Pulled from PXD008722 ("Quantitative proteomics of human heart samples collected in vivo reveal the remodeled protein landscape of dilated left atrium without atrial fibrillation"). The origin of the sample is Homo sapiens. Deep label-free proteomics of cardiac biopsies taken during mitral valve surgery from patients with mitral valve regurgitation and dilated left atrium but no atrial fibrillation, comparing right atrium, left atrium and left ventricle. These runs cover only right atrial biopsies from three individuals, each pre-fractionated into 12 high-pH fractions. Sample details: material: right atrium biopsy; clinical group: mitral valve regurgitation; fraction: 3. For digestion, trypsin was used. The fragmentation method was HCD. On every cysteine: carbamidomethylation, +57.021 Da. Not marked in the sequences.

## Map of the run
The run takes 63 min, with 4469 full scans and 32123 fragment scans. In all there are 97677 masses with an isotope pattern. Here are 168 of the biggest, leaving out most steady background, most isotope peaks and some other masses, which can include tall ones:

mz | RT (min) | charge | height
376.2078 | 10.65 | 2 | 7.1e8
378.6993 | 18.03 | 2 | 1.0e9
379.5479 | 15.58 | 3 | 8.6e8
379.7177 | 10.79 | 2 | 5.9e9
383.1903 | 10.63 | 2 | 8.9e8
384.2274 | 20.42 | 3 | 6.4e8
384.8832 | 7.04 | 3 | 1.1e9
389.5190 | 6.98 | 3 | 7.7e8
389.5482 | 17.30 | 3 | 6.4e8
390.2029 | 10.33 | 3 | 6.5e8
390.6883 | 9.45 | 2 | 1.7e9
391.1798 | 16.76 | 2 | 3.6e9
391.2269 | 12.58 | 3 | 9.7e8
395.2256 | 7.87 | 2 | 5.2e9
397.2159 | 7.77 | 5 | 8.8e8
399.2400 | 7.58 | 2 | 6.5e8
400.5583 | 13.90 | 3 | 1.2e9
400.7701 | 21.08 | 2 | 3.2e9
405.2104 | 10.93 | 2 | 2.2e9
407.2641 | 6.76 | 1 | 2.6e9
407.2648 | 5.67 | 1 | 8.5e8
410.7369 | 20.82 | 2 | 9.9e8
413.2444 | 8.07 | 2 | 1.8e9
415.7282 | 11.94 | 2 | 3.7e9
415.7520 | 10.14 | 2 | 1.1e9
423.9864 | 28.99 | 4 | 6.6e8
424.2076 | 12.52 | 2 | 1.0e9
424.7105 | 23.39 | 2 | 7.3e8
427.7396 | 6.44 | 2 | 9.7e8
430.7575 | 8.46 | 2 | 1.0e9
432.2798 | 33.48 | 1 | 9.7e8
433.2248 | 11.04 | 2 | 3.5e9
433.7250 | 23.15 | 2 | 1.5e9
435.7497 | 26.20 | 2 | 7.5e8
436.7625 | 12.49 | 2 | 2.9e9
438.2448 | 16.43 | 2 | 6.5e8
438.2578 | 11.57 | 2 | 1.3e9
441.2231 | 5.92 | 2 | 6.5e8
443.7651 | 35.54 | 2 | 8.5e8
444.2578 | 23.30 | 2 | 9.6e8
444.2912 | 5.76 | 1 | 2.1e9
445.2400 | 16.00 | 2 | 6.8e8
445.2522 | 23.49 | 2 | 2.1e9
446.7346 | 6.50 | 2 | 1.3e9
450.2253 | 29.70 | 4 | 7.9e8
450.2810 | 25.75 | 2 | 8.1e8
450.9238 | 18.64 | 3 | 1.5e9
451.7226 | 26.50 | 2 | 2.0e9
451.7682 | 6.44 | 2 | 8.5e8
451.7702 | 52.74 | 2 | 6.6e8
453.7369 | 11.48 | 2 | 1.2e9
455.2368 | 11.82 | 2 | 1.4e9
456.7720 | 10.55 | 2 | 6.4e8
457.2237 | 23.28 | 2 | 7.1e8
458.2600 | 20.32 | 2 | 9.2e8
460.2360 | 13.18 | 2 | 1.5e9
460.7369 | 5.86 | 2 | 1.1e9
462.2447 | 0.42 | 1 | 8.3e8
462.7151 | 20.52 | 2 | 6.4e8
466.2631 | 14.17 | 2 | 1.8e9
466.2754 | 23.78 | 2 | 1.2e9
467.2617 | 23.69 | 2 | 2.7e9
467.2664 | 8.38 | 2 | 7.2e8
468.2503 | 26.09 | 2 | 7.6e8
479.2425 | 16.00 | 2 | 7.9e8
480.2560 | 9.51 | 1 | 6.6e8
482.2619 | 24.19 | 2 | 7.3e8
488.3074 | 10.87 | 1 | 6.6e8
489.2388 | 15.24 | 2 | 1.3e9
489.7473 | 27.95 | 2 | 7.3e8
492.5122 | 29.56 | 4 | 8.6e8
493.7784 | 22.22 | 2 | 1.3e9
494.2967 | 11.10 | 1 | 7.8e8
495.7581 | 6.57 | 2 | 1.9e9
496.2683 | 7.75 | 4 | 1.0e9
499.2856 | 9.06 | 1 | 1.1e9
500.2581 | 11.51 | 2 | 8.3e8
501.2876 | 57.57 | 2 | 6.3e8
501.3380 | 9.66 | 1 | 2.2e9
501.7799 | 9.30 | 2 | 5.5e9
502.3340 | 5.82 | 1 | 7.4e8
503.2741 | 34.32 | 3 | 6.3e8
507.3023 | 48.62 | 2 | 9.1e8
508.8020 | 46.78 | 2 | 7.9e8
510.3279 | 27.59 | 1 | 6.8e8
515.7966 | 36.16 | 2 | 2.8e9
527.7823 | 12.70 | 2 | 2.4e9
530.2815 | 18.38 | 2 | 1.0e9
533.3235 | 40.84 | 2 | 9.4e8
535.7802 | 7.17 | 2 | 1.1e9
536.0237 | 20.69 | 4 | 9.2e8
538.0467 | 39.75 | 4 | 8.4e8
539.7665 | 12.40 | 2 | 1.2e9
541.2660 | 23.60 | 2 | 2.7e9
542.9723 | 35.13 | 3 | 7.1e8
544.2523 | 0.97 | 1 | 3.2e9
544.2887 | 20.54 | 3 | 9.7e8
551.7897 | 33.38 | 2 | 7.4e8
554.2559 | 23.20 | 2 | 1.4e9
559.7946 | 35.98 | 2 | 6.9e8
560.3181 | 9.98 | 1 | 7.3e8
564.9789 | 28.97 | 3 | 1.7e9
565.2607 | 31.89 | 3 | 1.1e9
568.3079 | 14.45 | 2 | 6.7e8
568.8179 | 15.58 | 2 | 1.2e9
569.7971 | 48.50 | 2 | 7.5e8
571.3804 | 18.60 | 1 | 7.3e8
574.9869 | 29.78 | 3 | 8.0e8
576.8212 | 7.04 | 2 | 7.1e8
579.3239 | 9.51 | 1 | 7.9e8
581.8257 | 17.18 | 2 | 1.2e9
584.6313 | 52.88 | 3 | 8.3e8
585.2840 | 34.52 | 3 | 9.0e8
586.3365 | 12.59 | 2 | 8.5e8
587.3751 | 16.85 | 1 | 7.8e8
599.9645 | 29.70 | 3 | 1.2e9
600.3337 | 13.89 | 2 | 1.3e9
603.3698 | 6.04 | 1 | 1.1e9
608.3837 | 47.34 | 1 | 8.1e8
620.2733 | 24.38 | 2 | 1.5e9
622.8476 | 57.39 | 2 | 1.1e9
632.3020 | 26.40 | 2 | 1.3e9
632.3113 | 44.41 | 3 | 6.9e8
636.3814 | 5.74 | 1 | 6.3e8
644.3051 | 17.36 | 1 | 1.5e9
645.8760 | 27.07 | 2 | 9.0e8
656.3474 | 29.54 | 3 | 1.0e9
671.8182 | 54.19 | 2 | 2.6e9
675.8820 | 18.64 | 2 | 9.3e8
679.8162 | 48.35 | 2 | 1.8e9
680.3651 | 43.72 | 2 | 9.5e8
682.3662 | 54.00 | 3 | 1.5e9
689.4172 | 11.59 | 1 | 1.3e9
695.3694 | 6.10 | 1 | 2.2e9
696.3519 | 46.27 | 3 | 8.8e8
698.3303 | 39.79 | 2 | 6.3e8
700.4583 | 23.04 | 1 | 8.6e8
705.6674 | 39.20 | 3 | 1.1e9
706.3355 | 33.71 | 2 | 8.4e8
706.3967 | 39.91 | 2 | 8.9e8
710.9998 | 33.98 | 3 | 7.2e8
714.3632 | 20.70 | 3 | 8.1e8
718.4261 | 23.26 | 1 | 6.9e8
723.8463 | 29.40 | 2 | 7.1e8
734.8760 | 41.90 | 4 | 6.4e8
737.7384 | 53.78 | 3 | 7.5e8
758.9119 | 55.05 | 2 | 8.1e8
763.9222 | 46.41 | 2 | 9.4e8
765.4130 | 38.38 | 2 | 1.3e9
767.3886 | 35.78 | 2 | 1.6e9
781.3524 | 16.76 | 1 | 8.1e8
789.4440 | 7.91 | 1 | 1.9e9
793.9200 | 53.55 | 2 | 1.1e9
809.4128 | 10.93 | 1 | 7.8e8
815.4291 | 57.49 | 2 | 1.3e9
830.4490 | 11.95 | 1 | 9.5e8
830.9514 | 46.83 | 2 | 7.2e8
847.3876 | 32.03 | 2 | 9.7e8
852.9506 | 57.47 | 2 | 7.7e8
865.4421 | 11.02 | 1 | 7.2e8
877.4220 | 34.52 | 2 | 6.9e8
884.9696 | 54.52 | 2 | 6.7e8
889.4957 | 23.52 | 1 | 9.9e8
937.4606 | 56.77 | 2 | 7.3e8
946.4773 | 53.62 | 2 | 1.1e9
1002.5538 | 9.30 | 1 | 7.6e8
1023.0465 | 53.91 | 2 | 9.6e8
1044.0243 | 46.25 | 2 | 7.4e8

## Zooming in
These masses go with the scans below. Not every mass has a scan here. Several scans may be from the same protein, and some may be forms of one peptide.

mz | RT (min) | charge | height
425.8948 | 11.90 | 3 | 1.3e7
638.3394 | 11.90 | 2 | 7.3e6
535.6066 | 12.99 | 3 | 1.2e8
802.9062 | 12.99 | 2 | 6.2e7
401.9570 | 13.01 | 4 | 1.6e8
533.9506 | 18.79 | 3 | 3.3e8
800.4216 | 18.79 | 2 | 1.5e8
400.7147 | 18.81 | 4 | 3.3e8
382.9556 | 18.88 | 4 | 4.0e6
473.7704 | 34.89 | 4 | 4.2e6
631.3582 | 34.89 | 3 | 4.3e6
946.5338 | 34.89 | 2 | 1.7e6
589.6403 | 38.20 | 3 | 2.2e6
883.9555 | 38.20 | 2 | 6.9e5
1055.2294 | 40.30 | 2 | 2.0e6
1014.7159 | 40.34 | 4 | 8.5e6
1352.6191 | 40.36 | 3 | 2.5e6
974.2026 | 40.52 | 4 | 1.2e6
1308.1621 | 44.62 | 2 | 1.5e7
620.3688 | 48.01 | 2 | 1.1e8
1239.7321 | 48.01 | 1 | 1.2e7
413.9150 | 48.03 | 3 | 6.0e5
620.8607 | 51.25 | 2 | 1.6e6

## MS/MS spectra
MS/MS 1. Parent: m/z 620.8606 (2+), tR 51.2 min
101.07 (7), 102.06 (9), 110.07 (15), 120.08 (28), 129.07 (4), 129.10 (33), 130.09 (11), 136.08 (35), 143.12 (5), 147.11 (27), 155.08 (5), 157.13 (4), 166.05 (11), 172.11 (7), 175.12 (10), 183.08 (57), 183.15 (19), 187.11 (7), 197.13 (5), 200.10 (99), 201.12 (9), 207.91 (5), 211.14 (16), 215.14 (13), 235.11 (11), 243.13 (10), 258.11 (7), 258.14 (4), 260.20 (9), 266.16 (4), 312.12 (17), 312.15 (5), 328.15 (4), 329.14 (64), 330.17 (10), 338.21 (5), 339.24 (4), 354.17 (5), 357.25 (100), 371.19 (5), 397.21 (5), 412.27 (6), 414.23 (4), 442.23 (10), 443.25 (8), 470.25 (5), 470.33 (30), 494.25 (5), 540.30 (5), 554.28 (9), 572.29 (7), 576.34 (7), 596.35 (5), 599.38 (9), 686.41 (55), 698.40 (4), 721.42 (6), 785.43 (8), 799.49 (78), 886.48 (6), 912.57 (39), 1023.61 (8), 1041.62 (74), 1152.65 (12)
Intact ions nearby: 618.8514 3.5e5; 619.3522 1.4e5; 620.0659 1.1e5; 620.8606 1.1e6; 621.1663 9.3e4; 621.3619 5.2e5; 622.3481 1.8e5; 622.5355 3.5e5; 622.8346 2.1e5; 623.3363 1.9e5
Top candidate: AQEILSQ(+0.98)LPIK
ID confidence: 99%
Alternatives: n/a
Peak labels: Imm-Q = 101.07; Imm-E = 102.06; y1-18 = 129.10; y1-17 = 130.09; y1 = 147.11; a2 = 172.11; b2-17 = 183.08; internal-LP-28 = 183.15; b2 = 200.10; internal-LS = 201.12; internal-LP = 211.14; internal-EI-28 = 215.14; internal-EI = 243.13; internal-QE = 258.11; y2 = 260.20; b3-17 = 312.12; internal-LSQ(+0.98)-18 = 312.15; b3 = 329.14; internal-LSQ(+0.98) = 330.17; y3-18 = 339.24; y3 = 357.25; internal-QEI = 371.19; a4 = 414.23; b4 = 442.23; internal-EILS = 443.25; y4 = 470.33; y10-18(2+) = 576.34; y5 = 599.38; y6 = 686.41; y7 = 799.49; y8 = 912.57; y9-18 = 1023.61; y9 = 1041.62; y10-17 = 1152.65

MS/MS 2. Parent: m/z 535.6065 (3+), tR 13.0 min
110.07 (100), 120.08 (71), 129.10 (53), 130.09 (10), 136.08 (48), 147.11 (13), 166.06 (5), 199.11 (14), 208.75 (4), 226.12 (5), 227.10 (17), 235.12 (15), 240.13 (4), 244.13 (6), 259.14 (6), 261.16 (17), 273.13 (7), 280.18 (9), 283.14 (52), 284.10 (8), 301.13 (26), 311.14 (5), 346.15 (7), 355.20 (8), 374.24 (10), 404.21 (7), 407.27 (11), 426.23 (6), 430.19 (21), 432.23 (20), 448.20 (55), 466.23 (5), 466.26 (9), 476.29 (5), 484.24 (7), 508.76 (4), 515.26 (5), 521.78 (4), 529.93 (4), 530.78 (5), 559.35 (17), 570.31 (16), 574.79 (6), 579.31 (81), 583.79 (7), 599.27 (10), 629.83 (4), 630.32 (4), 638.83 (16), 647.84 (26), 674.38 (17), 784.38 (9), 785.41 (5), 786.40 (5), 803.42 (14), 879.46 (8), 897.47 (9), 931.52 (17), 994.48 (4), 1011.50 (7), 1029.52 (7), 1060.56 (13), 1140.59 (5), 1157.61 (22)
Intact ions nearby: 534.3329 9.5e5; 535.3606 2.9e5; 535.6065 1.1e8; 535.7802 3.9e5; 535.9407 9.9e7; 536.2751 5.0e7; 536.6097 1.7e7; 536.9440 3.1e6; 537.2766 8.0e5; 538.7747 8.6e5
Top candidate: FYHPEKEDGKLNK
ID confidence: 99%
Alternatives: n/a
Peak labels: Imm-H = 110.07; Imm-F = 120.08; y1-18 = 129.10; y1-17 = 130.09; Imm-Y = 136.08; y1 = 147.11; internal-PE-28 = 199.11; internal-PE = 227.10; internal-HP = 235.12; y2-17 = 244.13; y2 = 261.16; internal-YH-28 = 273.13; y5(2+) = 280.18; a2 = 283.14; internal-YH = 301.13; b2 = 311.14; internal-PEK = 355.20; y3 = 374.24; b3-18 = 430.19; y11(3+) = 432.23; b3 = 448.20; y8(2+) = 466.26; internal-PEKE = 484.24; y9-18(2+) = 521.78; prec-17(3+) = 529.93; y9(2+) = 530.78; y5 = 559.35; y10-18(2+) = 570.31; y10(2+) = 579.31; internal-PEKED = 599.27; y11-18(2+) = 638.83; y11(2+) = 647.84; y6 = 674.38; b6-18 = 784.38; y7-18 = 785.41; y7-17 = 786.40; y7 = 803.42; y8 = 931.52; y9 = 1060.56; y10-17 = 1140.59; y10 = 1157.61

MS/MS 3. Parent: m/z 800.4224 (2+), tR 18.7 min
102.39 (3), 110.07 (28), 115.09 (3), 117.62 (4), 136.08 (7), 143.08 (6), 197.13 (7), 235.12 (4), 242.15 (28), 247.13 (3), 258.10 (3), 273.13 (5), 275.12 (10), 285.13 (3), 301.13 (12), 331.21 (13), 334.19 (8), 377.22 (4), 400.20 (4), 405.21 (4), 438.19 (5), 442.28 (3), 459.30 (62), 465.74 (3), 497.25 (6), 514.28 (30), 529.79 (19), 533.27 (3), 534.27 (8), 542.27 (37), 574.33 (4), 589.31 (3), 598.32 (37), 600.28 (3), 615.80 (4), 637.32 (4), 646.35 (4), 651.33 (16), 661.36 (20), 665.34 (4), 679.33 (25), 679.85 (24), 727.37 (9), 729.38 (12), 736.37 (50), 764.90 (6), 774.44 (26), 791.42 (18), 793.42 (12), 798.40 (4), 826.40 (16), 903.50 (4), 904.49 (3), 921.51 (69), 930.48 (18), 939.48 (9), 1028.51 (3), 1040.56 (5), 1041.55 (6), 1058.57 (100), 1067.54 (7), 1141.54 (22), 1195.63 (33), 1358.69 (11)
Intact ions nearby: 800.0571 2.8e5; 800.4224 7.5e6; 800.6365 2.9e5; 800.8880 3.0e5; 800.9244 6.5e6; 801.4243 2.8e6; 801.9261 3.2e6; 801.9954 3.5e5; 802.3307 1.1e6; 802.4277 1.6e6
Top candidate: AAVYHHFISDGVRK
ID confidence: 99%
Alternatives: n/a
Peak labels: Imm-H = 110.07; a2 = 115.09; Imm-Y = 136.08; b2 = 143.08; b3 = 242.15; internal-HH-28 = 247.13; internal-YH-28 = 273.13; internal-HH = 275.12; internal-HF = 285.13; internal-YH = 301.13; a4 = 377.22; internal-VYH = 400.20; b4 = 405.21; internal-YHH = 438.19; y4-17 = 442.28; y4 = 459.30; a5 = 514.28; y9(2+) = 529.79; b5 = 542.27; y5 = 574.33; y10-18(2+) = 589.31; y10(2+) = 598.32; a6 = 651.33; y6 = 661.36; b6 = 679.33; y11(2+) = 679.85; b13(2+) = 727.37; y12(2+) = 729.38; y13(2+) = 764.90; y7 = 774.44; prec-18(2+) = 791.42; a7 = 798.40; b7 = 826.40; y8-18 = 903.50; y8-17 = 904.49; y8 = 921.51; b8 = 939.48; y9-18 = 1040.56; y9-17 = 1041.55; y9 = 1058.57; b10 = 1141.54; y10 = 1195.63; y11 = 1358.69

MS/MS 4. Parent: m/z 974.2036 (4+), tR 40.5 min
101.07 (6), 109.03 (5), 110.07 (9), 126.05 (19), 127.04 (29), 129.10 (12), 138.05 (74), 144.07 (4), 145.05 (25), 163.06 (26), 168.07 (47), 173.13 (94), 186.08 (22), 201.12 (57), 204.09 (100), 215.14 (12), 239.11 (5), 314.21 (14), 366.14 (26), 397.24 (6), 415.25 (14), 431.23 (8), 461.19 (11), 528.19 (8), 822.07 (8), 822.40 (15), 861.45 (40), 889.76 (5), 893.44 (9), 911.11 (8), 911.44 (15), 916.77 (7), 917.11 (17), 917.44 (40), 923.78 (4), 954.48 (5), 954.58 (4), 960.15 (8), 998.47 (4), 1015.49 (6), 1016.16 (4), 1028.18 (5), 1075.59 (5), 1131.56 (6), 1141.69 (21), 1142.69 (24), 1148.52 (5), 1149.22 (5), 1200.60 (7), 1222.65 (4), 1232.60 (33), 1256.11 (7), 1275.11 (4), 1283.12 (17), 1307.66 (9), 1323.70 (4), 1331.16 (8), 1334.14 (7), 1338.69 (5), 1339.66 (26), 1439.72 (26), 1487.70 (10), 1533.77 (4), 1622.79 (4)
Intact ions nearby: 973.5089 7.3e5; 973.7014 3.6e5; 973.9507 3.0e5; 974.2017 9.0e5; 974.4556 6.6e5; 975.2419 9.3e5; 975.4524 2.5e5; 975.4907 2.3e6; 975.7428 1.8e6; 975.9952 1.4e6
Top candidate: not identified

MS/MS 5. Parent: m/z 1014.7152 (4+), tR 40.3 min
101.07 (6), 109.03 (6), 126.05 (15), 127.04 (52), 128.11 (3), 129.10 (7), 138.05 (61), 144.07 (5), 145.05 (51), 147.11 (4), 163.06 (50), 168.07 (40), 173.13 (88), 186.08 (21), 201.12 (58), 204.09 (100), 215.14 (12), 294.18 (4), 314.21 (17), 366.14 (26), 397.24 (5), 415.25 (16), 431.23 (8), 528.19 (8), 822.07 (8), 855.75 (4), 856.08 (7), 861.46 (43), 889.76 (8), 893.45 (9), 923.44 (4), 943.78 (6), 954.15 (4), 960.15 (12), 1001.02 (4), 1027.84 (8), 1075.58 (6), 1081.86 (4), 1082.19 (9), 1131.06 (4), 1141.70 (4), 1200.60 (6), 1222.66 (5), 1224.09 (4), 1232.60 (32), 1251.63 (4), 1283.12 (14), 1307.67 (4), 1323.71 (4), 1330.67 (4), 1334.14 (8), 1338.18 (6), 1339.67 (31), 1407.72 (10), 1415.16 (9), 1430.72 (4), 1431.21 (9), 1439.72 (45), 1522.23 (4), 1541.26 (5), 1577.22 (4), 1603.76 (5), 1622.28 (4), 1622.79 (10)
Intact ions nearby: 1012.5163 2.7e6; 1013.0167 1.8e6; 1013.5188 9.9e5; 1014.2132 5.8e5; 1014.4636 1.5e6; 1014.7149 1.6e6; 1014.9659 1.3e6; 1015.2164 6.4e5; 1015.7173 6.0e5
Top candidate: TVLTPATNHM(+15.99)GN(+1378.48)VTFTIPANREFK with an M+2 precursor
ID confidence: 90%
Alternatives: n/a
Peak labels: y1-18 = 129.10; oxonium HexNAc fragment = 138.05; oxonium HexNAc fragment = 144.07; y1 = 147.11; oxonium HexNAc-2H2O = 168.07; a2 = 173.13; oxonium HexNAc-H2O = 186.08; b2 = 201.12; oxonium HexNAc = 204.09; internal-LT = 215.14; y2 = 294.18; b3 = 314.21; oxonium HexHexNAc = 366.14; b4-18 = 397.24; b4 = 415.25; y7(2+) = 431.23; oxonium Hex2HexNAc = 528.19; y7 = 861.46; Y1(3+) = 960.15; Y2(3+) = 1027.84; y9 = 1075.58; Y3(3+) = 1081.86; Y3(3+) iso1 = 1082.19; y20(2+) = 1131.06; y10 = 1222.66; y11 = 1323.71; Y0(2+) = 1338.18; Y1(2+) = 1439.72; Y2(2+) = 1541.26; Y3(2+) = 1622.28; Y3(2+) iso1 = 1622.79

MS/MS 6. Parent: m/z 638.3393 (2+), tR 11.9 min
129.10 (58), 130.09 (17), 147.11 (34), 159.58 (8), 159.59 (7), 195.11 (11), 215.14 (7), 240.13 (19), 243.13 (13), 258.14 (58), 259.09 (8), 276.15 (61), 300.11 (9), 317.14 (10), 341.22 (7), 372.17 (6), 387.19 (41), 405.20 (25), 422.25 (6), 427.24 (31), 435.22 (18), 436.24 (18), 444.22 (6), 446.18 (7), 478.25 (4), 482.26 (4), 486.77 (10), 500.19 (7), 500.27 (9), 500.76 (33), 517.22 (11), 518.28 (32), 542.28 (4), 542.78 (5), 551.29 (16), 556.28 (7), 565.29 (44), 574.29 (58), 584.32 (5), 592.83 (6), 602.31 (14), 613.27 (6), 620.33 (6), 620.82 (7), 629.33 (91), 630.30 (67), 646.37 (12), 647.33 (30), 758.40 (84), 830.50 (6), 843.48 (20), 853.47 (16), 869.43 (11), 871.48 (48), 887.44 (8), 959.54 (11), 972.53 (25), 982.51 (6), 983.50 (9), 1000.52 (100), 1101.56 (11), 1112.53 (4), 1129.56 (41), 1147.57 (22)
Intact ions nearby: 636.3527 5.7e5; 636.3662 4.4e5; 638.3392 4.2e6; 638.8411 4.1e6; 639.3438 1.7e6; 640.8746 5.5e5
Top candidate: CREALKLEEK
ID confidence: 99%
Alternatives: n/a
Peak labels: y1-18 = 129.10; y1-17 = 130.09; y1 = 147.11; internal-LE-28 = 215.14; internal-LE = 243.13; y2-18 = 258.14; internal-EE = 259.09; y2 = 276.15; b2-17 = 300.11; b2 = 317.14; internal-LEE = 372.17; y3-18 = 387.19; y3 = 405.20; b7-18(2+) = 427.24; b7(2+) = 436.24; b3 = 446.18; b4-17 = 500.19; y4-18 = 500.27; b8(2+) = 500.76; b4 = 517.22; y4 = 518.28; b9-18(2+) = 556.28; b9(2+) = 565.29; a5 = 602.31; b5-17 = 613.27; prec-18(2+) = 629.33; b5 = 630.30; y5 = 646.37; b6 = 758.40; y7 = 830.50; a7 = 843.48; b7-18 = 853.47; b7 = 871.48; y8 = 959.54; a8 = 972.53; b8-18 = 982.51; b8-17 = 983.50; b8 = 1000.52; a9 = 1101.56; b9-17 = 1112.53; b9 = 1129.56

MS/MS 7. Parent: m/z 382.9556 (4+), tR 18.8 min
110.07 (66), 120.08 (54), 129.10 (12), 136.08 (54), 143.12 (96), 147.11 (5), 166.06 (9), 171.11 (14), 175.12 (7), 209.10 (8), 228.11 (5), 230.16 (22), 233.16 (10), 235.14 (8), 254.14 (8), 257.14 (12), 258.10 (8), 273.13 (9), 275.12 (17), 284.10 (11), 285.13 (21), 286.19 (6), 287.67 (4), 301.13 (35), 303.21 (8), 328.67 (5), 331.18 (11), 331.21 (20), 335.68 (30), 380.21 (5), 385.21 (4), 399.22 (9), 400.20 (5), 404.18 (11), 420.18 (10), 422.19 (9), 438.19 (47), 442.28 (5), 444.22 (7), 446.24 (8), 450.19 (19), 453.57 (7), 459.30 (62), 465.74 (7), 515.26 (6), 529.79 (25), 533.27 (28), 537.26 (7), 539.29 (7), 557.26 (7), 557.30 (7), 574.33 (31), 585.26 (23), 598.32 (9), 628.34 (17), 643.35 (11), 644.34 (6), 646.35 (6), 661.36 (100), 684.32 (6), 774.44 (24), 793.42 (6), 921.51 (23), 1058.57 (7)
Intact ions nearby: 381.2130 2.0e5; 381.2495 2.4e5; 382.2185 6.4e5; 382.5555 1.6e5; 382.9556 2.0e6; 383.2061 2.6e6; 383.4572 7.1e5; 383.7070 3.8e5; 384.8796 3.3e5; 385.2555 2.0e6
Compared with scan 3, this peptide measures about 71.04 Da lighter. Recurring here: scan 3's y4, y5, y6, y7, y8, y9, y9(2+) and y10(2+). Moved by the same mass: scan 3's b3 to 171.11 (b2 here).
Top candidate: AVYHHFISDGVRK
ID confidence: 99%
Alternatives: n/a
Peak labels: Imm-H = 110.07; Imm-F = 120.08; y1-18 = 129.10; Imm-Y = 136.08; a2 = 143.12; y1 = 147.11; b2 = 171.11; y4(2+) = 230.16; internal-HF-28 = 257.14; internal-YH-28 = 273.13; internal-HH = 275.12; internal-HF = 285.13; y2-17 = 286.19; y5(2+) = 287.67; internal-YH = 301.13; y2 = 303.21; y6(2+) = 331.18; y10(3+) = 399.22; internal-VYH = 400.20; internal-HHF = 422.19; internal-YHH = 438.19; y4-17 = 442.28; y11(3+) = 453.57; y4 = 459.30; y9(2+) = 529.79; internal-VYHH = 537.26; y5-17 = 557.30; y5 = 574.33; internal-YHHF = 585.26; y10(2+) = 598.32; y6-18 = 643.35; y6-17 = 644.34; y6 = 661.36; y7 = 774.44; y8 = 921.51; y9 = 1058.57

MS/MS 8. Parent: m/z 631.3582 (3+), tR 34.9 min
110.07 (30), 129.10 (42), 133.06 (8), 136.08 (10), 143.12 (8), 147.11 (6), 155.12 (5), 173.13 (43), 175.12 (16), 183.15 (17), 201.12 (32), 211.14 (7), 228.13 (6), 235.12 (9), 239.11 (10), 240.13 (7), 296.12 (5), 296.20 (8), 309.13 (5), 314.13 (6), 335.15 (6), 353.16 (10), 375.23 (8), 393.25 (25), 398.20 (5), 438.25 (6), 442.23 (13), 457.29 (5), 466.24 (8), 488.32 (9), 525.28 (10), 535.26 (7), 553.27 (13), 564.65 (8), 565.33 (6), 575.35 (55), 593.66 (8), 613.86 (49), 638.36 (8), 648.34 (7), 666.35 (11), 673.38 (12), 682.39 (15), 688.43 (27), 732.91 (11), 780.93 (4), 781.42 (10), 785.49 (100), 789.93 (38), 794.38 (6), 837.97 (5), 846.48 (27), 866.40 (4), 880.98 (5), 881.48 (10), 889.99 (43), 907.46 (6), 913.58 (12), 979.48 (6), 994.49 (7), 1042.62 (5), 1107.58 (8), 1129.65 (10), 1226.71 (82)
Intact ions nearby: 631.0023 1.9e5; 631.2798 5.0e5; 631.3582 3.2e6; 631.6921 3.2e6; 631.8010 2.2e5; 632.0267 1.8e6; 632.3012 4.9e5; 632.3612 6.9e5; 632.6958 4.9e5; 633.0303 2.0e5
Top candidate: LSINTHPSQ(+0.98)KPLSITVR
ID confidence: 99%
Alternatives: n/a
Peak labels: Imm-H = 110.07; a2 = 173.13; y1 = 175.12; internal-PL-28 = 183.15; b2 = 201.12; internal-PL = 211.14; internal-IN = 228.13; internal-HP = 235.12; internal-TH = 239.11; internal-PSQ(+0.98)-18 = 296.12; b3-18 = 296.20; internal-PSQ(+0.98) = 314.13; internal-NTH-18 = 335.15; internal-NTH = 353.16; y3 = 375.23; y7(2+) = 393.25; internal-PSQ(+0.98)K = 442.23; y8(2+) = 457.29; internal-INTH = 466.24; y4 = 488.32; y15(3+) = 564.65; y10(2+) = 565.33; y5 = 575.35; y16(3+) = 593.66; y11(2+) = 613.86; a6 = 638.36; b6-18 = 648.34; b6 = 666.35; y12-18(2+) = 673.38; y12(2+) = 682.39; y6 = 688.43; y13(2+) = 732.91; y14-18(2+) = 780.93; y14-17(2+) = 781.42; y7 = 785.49; y14(2+) = 789.93; y15-17(2+) = 837.97; y15(2+) = 846.48; y16-18(2+) = 880.98; y16-17(2+) = 881.48; y16(2+) = 889.99; y8 = 913.58; b9 = 979.48; y9 = 1042.62; b10 = 1107.58; y10 = 1129.65; y11 = 1226.71

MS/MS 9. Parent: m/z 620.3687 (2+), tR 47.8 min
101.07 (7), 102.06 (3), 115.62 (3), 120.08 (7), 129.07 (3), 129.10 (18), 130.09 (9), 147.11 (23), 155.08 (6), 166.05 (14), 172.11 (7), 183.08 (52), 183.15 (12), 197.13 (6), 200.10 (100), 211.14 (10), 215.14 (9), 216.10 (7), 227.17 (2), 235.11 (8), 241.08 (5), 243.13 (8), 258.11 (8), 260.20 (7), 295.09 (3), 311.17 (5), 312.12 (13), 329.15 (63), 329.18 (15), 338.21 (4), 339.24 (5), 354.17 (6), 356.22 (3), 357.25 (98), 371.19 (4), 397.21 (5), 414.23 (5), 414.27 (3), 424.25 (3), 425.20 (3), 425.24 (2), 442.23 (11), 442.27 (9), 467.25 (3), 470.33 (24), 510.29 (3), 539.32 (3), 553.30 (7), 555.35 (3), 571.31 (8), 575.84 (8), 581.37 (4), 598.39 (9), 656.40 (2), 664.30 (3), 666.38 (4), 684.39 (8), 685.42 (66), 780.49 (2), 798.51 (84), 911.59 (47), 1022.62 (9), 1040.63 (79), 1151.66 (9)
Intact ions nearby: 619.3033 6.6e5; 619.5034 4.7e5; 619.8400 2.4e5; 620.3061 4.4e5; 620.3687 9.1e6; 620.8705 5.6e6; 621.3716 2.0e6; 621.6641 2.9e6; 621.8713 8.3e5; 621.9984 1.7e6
Against scan 1, the neutral mass is about 0.98 Da lighter. Recurring here: scan 1's b2, b3, b4, y1, y2, y3 and y4. Shifted by that mass: that scan's y5 to 598.39, y6 to 685.42, y7 to 798.51, y8 to 911.59, y9 to 1040.63.
Top candidate: AQEILSQLPIK
ID confidence: 99%
Alternatives: n/a
Peak labels: Imm-Q = 101.07; Imm-E = 102.06; y1-18 = 129.10; y1-17 = 130.09; y1 = 147.11; a2 = 172.11; b2-17 = 183.08; internal-LP-28 = 183.15; b2 = 200.10; internal-LP = 211.14; internal-EI-28 = 215.14; internal-SQ = 216.10; internal-IL = 227.17; internal-EI = 243.13; internal-QE = 258.11; y2 = 260.20; internal-LSQ-18 = 311.17; b3-17 = 312.12; b3 = 329.15; internal-LSQ = 329.18; internal-EIL-18 = 338.21; y3-18 = 339.24; internal-EIL = 356.22; y3 = 357.25; internal-QEI = 371.19; a4 = 414.23; b4-17 = 425.20; b4 = 442.23; internal-ILSQ = 442.27; y4 = 470.33; y10-18(2+) = 575.84; y5-17 = 581.37; y5 = 598.39; y6 = 685.42; y7-18 = 780.49; y7 = 798.51; y8 = 911.59; y9-18 = 1022.62; y9 = 1040.63; y10-17 = 1151.66

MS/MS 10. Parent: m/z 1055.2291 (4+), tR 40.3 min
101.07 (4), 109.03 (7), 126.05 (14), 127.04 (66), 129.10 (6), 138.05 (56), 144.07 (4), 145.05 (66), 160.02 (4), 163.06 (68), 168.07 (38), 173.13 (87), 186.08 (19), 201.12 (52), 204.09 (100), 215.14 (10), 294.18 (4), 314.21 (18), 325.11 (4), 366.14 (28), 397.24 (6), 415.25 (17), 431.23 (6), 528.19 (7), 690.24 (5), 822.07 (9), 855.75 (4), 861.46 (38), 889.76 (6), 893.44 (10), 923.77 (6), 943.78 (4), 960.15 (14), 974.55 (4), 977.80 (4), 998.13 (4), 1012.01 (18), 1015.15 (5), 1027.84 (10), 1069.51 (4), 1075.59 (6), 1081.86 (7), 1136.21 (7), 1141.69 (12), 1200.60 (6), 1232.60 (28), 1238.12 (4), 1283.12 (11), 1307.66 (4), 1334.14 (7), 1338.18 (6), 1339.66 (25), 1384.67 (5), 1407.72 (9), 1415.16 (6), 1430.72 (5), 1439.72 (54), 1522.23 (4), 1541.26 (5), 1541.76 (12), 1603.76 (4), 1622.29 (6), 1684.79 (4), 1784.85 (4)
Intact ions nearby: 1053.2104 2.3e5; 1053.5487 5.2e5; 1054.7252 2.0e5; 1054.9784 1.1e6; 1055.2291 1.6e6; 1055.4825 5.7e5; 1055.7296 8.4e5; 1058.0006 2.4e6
Top candidate: TVLTPATNHM(+15.99)GN(+1540.53)VTFTIPANREFK with an M+2 precursor
ID confidence: 90%
Alternatives: n/a
Peak labels: y1-18 = 129.10; oxonium HexNAc fragment = 138.05; oxonium HexNAc fragment = 144.07; oxonium HexNAc-2H2O = 168.07; a2 = 173.13; oxonium HexNAc-H2O = 186.08; b2 = 201.12; oxonium HexNAc = 204.09; internal-LT = 215.14; y2 = 294.18; b3 = 314.21; oxonium HexHexNAc = 366.14; b4-18 = 397.24; b4 = 415.25; y7(2+) = 431.23; oxonium Hex2HexNAc = 528.19; y7 = 861.46; Y1(3+) = 960.15; y8 = 974.55; Y2(3+) = 1027.84; y9 = 1075.59; Y3(3+) = 1081.86; y22(2+) = 1238.12; Y0(2+) = 1338.18; Y1(2+) = 1439.72; Y2(2+) = 1541.26; Y2(2+) iso1 = 1541.76; Y3(2+) = 1622.29; b16-17 = 1684.79

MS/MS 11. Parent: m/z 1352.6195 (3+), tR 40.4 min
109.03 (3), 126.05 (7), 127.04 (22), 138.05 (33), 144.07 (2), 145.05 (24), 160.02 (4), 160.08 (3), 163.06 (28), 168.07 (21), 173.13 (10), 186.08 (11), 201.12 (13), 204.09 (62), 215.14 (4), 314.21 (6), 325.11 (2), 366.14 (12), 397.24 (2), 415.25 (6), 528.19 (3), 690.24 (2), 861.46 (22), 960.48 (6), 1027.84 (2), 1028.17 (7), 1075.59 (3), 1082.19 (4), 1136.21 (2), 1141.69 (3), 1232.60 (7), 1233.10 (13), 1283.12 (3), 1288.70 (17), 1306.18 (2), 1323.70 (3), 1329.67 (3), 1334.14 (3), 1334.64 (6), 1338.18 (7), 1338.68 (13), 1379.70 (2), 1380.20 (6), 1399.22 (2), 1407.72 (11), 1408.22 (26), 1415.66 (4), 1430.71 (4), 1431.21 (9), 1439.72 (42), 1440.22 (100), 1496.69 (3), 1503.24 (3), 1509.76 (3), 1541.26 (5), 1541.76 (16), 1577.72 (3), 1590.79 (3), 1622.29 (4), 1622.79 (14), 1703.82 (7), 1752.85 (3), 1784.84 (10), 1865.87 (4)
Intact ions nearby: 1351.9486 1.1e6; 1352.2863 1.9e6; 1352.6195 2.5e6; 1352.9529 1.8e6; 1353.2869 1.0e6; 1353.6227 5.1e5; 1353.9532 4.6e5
Top candidate: TVLTPATNHM(+15.99)GN(+1378.48)VTFTIPANREFK with an M+2 precursor
ID confidence: 90%
Alternatives: n/a
Peak labels: oxonium HexNAc fragment = 138.05; oxonium HexNAc fragment = 144.07; oxonium HexNAc-2H2O = 168.07; a2 = 173.13; oxonium HexNAc-H2O = 186.08; b2 = 201.12; oxonium HexNAc = 204.09; internal-LT = 215.14; b3 = 314.21; oxonium HexHexNAc = 366.14; b4-18 = 397.24; b4 = 415.25; oxonium Hex2HexNAc = 528.19; y7 = 861.46; Y2(3+) = 1027.84; Y2(3+) iso1 = 1028.17; y9 = 1075.59; y11 = 1323.70; b13-18 = 1334.64; Y0(2+) = 1338.18; Y0(2+) iso1 = 1338.68; Y1(2+) = 1439.72; Y1(2+) iso1 = 1440.22; Y2(2+) = 1541.26; Y2(2+) iso1 = 1541.76; Y3(2+) = 1622.29; Y3(2+) iso1 = 1622.79

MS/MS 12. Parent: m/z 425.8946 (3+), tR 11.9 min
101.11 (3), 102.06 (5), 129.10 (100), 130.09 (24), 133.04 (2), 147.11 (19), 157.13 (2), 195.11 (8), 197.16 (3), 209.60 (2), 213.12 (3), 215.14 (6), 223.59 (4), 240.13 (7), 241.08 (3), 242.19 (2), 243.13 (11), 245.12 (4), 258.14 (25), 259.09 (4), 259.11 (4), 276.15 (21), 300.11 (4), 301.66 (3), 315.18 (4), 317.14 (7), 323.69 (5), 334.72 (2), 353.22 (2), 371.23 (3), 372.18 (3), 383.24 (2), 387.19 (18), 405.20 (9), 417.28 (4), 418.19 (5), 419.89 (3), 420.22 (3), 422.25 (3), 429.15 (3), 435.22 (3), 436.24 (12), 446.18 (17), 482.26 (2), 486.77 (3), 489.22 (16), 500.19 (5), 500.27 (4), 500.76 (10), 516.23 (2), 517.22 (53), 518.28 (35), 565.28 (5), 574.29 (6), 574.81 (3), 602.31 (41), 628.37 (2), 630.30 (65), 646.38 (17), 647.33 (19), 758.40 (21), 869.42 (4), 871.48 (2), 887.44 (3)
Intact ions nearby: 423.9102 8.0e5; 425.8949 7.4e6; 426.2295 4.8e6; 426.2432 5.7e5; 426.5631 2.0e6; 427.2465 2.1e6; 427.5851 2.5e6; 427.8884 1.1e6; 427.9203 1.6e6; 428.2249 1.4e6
Same neutral mass as scan 6, in a different charge state and at about the same time. The peaks in common include scan 6's b7(2+), b8(2+), b9(2+), y1, y2, y3, y4 and y5.
Top candidate: CREALKLEEK
ID confidence: 99%
Alternatives: n/a
Peak labels: Imm-K = 101.11; Imm-E = 102.06; y1-18 = 129.10; y1-17 = 130.09; a1 = 133.04; y1 = 147.11; internal-LE-28 = 215.14; b3(2+) = 223.59; internal-EE-18 = 241.08; internal-LK = 242.19; internal-LE = 243.13; y2-18 = 258.14; internal-EE = 259.09; b4(2+) = 259.11; y2 = 276.15; b2-17 = 300.11; y5-17(2+) = 315.18; b2 = 317.14; y5(2+) = 323.69; y6-18(2+) = 371.23; internal-LEE = 372.18; y3-18 = 387.19; y3 = 405.20; a3 = 418.19; prec-18(3+) = 419.89; prec-17(3+) = 420.22; b3-17 = 429.15; b7(2+) = 436.24; b3 = 446.18; a4 = 489.22; b4-17 = 500.19; y4-18 = 500.27; b8(2+) = 500.76; b4 = 517.22; y4 = 518.28; b9(2+) = 565.28; a5 = 602.31; y5-18 = 628.37; b5 = 630.30; y5 = 646.38; b6 = 758.40; b7 = 871.48

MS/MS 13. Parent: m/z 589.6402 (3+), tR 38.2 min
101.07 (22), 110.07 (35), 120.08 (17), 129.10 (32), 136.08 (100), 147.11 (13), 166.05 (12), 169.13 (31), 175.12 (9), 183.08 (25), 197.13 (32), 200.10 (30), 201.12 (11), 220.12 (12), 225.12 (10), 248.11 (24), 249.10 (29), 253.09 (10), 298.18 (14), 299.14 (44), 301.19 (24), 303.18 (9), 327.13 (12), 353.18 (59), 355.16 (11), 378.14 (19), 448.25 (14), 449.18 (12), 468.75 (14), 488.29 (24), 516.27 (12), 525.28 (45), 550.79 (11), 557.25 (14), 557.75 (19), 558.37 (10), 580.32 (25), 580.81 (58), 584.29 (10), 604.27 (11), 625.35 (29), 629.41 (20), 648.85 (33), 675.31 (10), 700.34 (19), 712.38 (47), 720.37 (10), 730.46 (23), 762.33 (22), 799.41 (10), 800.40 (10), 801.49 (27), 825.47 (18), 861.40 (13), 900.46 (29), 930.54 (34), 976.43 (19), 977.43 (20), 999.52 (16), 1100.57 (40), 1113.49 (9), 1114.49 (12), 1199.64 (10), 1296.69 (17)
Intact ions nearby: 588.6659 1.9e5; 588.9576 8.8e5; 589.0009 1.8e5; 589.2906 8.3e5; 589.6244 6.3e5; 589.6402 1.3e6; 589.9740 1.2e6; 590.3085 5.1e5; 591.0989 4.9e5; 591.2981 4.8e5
Top candidate: AQGDVPVTVTVHDFPGK
ID confidence: 99%
Alternatives: n/a
Peak labels: Imm-Q = 101.07; Imm-H = 110.07; Imm-F = 120.08; y1-18 = 129.10; y1 = 147.11; b2-17 = 183.08; b2 = 200.10; internal-PVT = 298.18; y3 = 301.19; y4 = 448.25; y10(2+) = 550.79; y12(2+) = 648.85; y6 = 700.34; y7 = 799.41; y8 = 900.46; y9 = 999.52; y10 = 1100.57; y11 = 1199.64; y12 = 1296.69

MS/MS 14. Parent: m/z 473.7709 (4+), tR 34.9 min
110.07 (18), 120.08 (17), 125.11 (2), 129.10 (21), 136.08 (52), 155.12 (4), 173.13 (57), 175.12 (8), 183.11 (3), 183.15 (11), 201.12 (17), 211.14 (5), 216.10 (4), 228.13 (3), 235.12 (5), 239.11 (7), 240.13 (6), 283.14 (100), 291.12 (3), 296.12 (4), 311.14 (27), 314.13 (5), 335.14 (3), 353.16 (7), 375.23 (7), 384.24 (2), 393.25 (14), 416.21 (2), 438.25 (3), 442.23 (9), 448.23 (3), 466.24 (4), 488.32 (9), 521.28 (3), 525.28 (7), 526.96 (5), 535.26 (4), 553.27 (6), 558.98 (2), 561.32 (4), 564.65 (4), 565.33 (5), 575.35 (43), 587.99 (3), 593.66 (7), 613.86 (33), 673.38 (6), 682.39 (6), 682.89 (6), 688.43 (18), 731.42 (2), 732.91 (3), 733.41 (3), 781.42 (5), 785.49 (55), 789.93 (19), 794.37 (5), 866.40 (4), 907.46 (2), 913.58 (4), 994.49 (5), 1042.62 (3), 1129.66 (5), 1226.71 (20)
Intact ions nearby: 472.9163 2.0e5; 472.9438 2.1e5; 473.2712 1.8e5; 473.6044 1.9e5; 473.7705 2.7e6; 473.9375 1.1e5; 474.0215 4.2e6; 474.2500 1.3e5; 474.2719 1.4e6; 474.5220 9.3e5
The same neutral mass as scan 8, in a different charge state and at about the same time. Shared peaks include scan 8's y10(2+), y11, y11(2+), y12(2+), y13(2+), y14(2+), y15(3+) and y16(3+).
Top candidate: LSINTHPSQ(+0.98)KPLSITVR
ID confidence: 99%
Alternatives: n/a
Peak labels: Imm-H = 110.07; a2 = 173.13; y1 = 175.12; b2-18 = 183.11; internal-PL-28 = 183.15; b2 = 201.12; internal-PL = 211.14; internal-NT = 216.10; internal-IN = 228.13; internal-HP = 235.12; internal-TH = 239.11; internal-PSQ(+0.98)-18 = 296.12; internal-PSQ(+0.98) = 314.13; internal-NTH-18 = 335.14; internal-NTH = 353.16; y3 = 375.23; y7-18(2+) = 384.24; y7(2+) = 393.25; internal-SINT = 416.21; internal-PSQ(+0.98)K = 442.23; internal-INTH = 466.24; y4 = 488.32; y14(3+) = 526.96; y15(3+) = 564.65; y10(2+) = 565.33; y5 = 575.35; y16(3+) = 593.66; y11(2+) = 613.86; y12-18(2+) = 673.38; y12(2+) = 682.39; y12(2+) iso1 = 682.89; y6 = 688.43; y13(2+) = 732.91; y13(2+) iso1 = 733.41; y14-17(2+) = 781.42; y7 = 785.49; y14(2+) = 789.93; y8 = 913.58; y9 = 1042.62; y10 = 1129.66; y11 = 1226.71

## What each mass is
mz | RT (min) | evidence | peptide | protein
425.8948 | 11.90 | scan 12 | CREALKLEEK | C3
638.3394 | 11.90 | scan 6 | CREALKLEEK | C3
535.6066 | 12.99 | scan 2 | FYHPEKEDGKLNK | C3
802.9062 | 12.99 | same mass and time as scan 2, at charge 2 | FYHPEKEDGKLNK | C3
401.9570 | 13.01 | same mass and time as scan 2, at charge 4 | FYHPEKEDGKLNK | C3
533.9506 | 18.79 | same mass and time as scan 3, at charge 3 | AAVYHHFISDGVRK | C3
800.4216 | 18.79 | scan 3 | AAVYHHFISDGVRK | C3
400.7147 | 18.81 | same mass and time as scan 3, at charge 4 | AAVYHHFISDGVRK | C3
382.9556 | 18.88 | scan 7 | AVYHHFISDGVRK | C3
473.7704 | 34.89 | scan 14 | LSINTHPSQ(+0.98)KPLSITVR | C3
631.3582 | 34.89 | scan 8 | LSINTHPSQ(+0.98)KPLSITVR | C3
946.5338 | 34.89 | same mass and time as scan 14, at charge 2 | LSINTHPSQ(+0.98)KPLSITVR | C3
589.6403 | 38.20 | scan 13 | AQGDVPVTVTVHDFPGK | C3
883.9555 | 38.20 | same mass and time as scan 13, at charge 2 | AQGDVPVTVTVHDFPGK | C3
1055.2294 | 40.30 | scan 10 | TVLTPATNHM(+15.99)GN(+1540.53)VTFTIPANREFK with an M+2 precursor | C3
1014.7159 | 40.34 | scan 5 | TVLTPATNHM(+15.99)GN(+1378.48)VTFTIPANREFK with an M+2 precursor | C3
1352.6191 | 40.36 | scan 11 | TVLTPATNHM(+15.99)GN(+1378.48)VTFTIPANREFK with an M+2 precursor | C3
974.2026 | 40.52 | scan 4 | unlabelled | -
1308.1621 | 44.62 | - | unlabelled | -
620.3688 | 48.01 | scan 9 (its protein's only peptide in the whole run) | AQEILSQLPIK | GLRX (rests on one peptide)
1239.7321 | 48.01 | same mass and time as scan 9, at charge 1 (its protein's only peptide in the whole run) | AQEILSQLPIK | GLRX (rests on one peptide)
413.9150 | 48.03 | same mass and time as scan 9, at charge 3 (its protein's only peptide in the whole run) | AQEILSQLPIK | GLRX (rests on one peptide)
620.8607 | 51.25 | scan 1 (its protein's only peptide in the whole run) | AQEILSQ(+0.98)LPIK | GLRX (rests on one peptide)

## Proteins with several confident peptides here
- Scans 2, 3, 5, 6, 7, 8, 10, 11, 12, 13 and 14: 7 peptides of Complement C3 (C3, P01024). These scans cover residues 49-65, 74-97, 409-425, 914-927, 1492-1504 and 1590-1599 of its 1663 residues.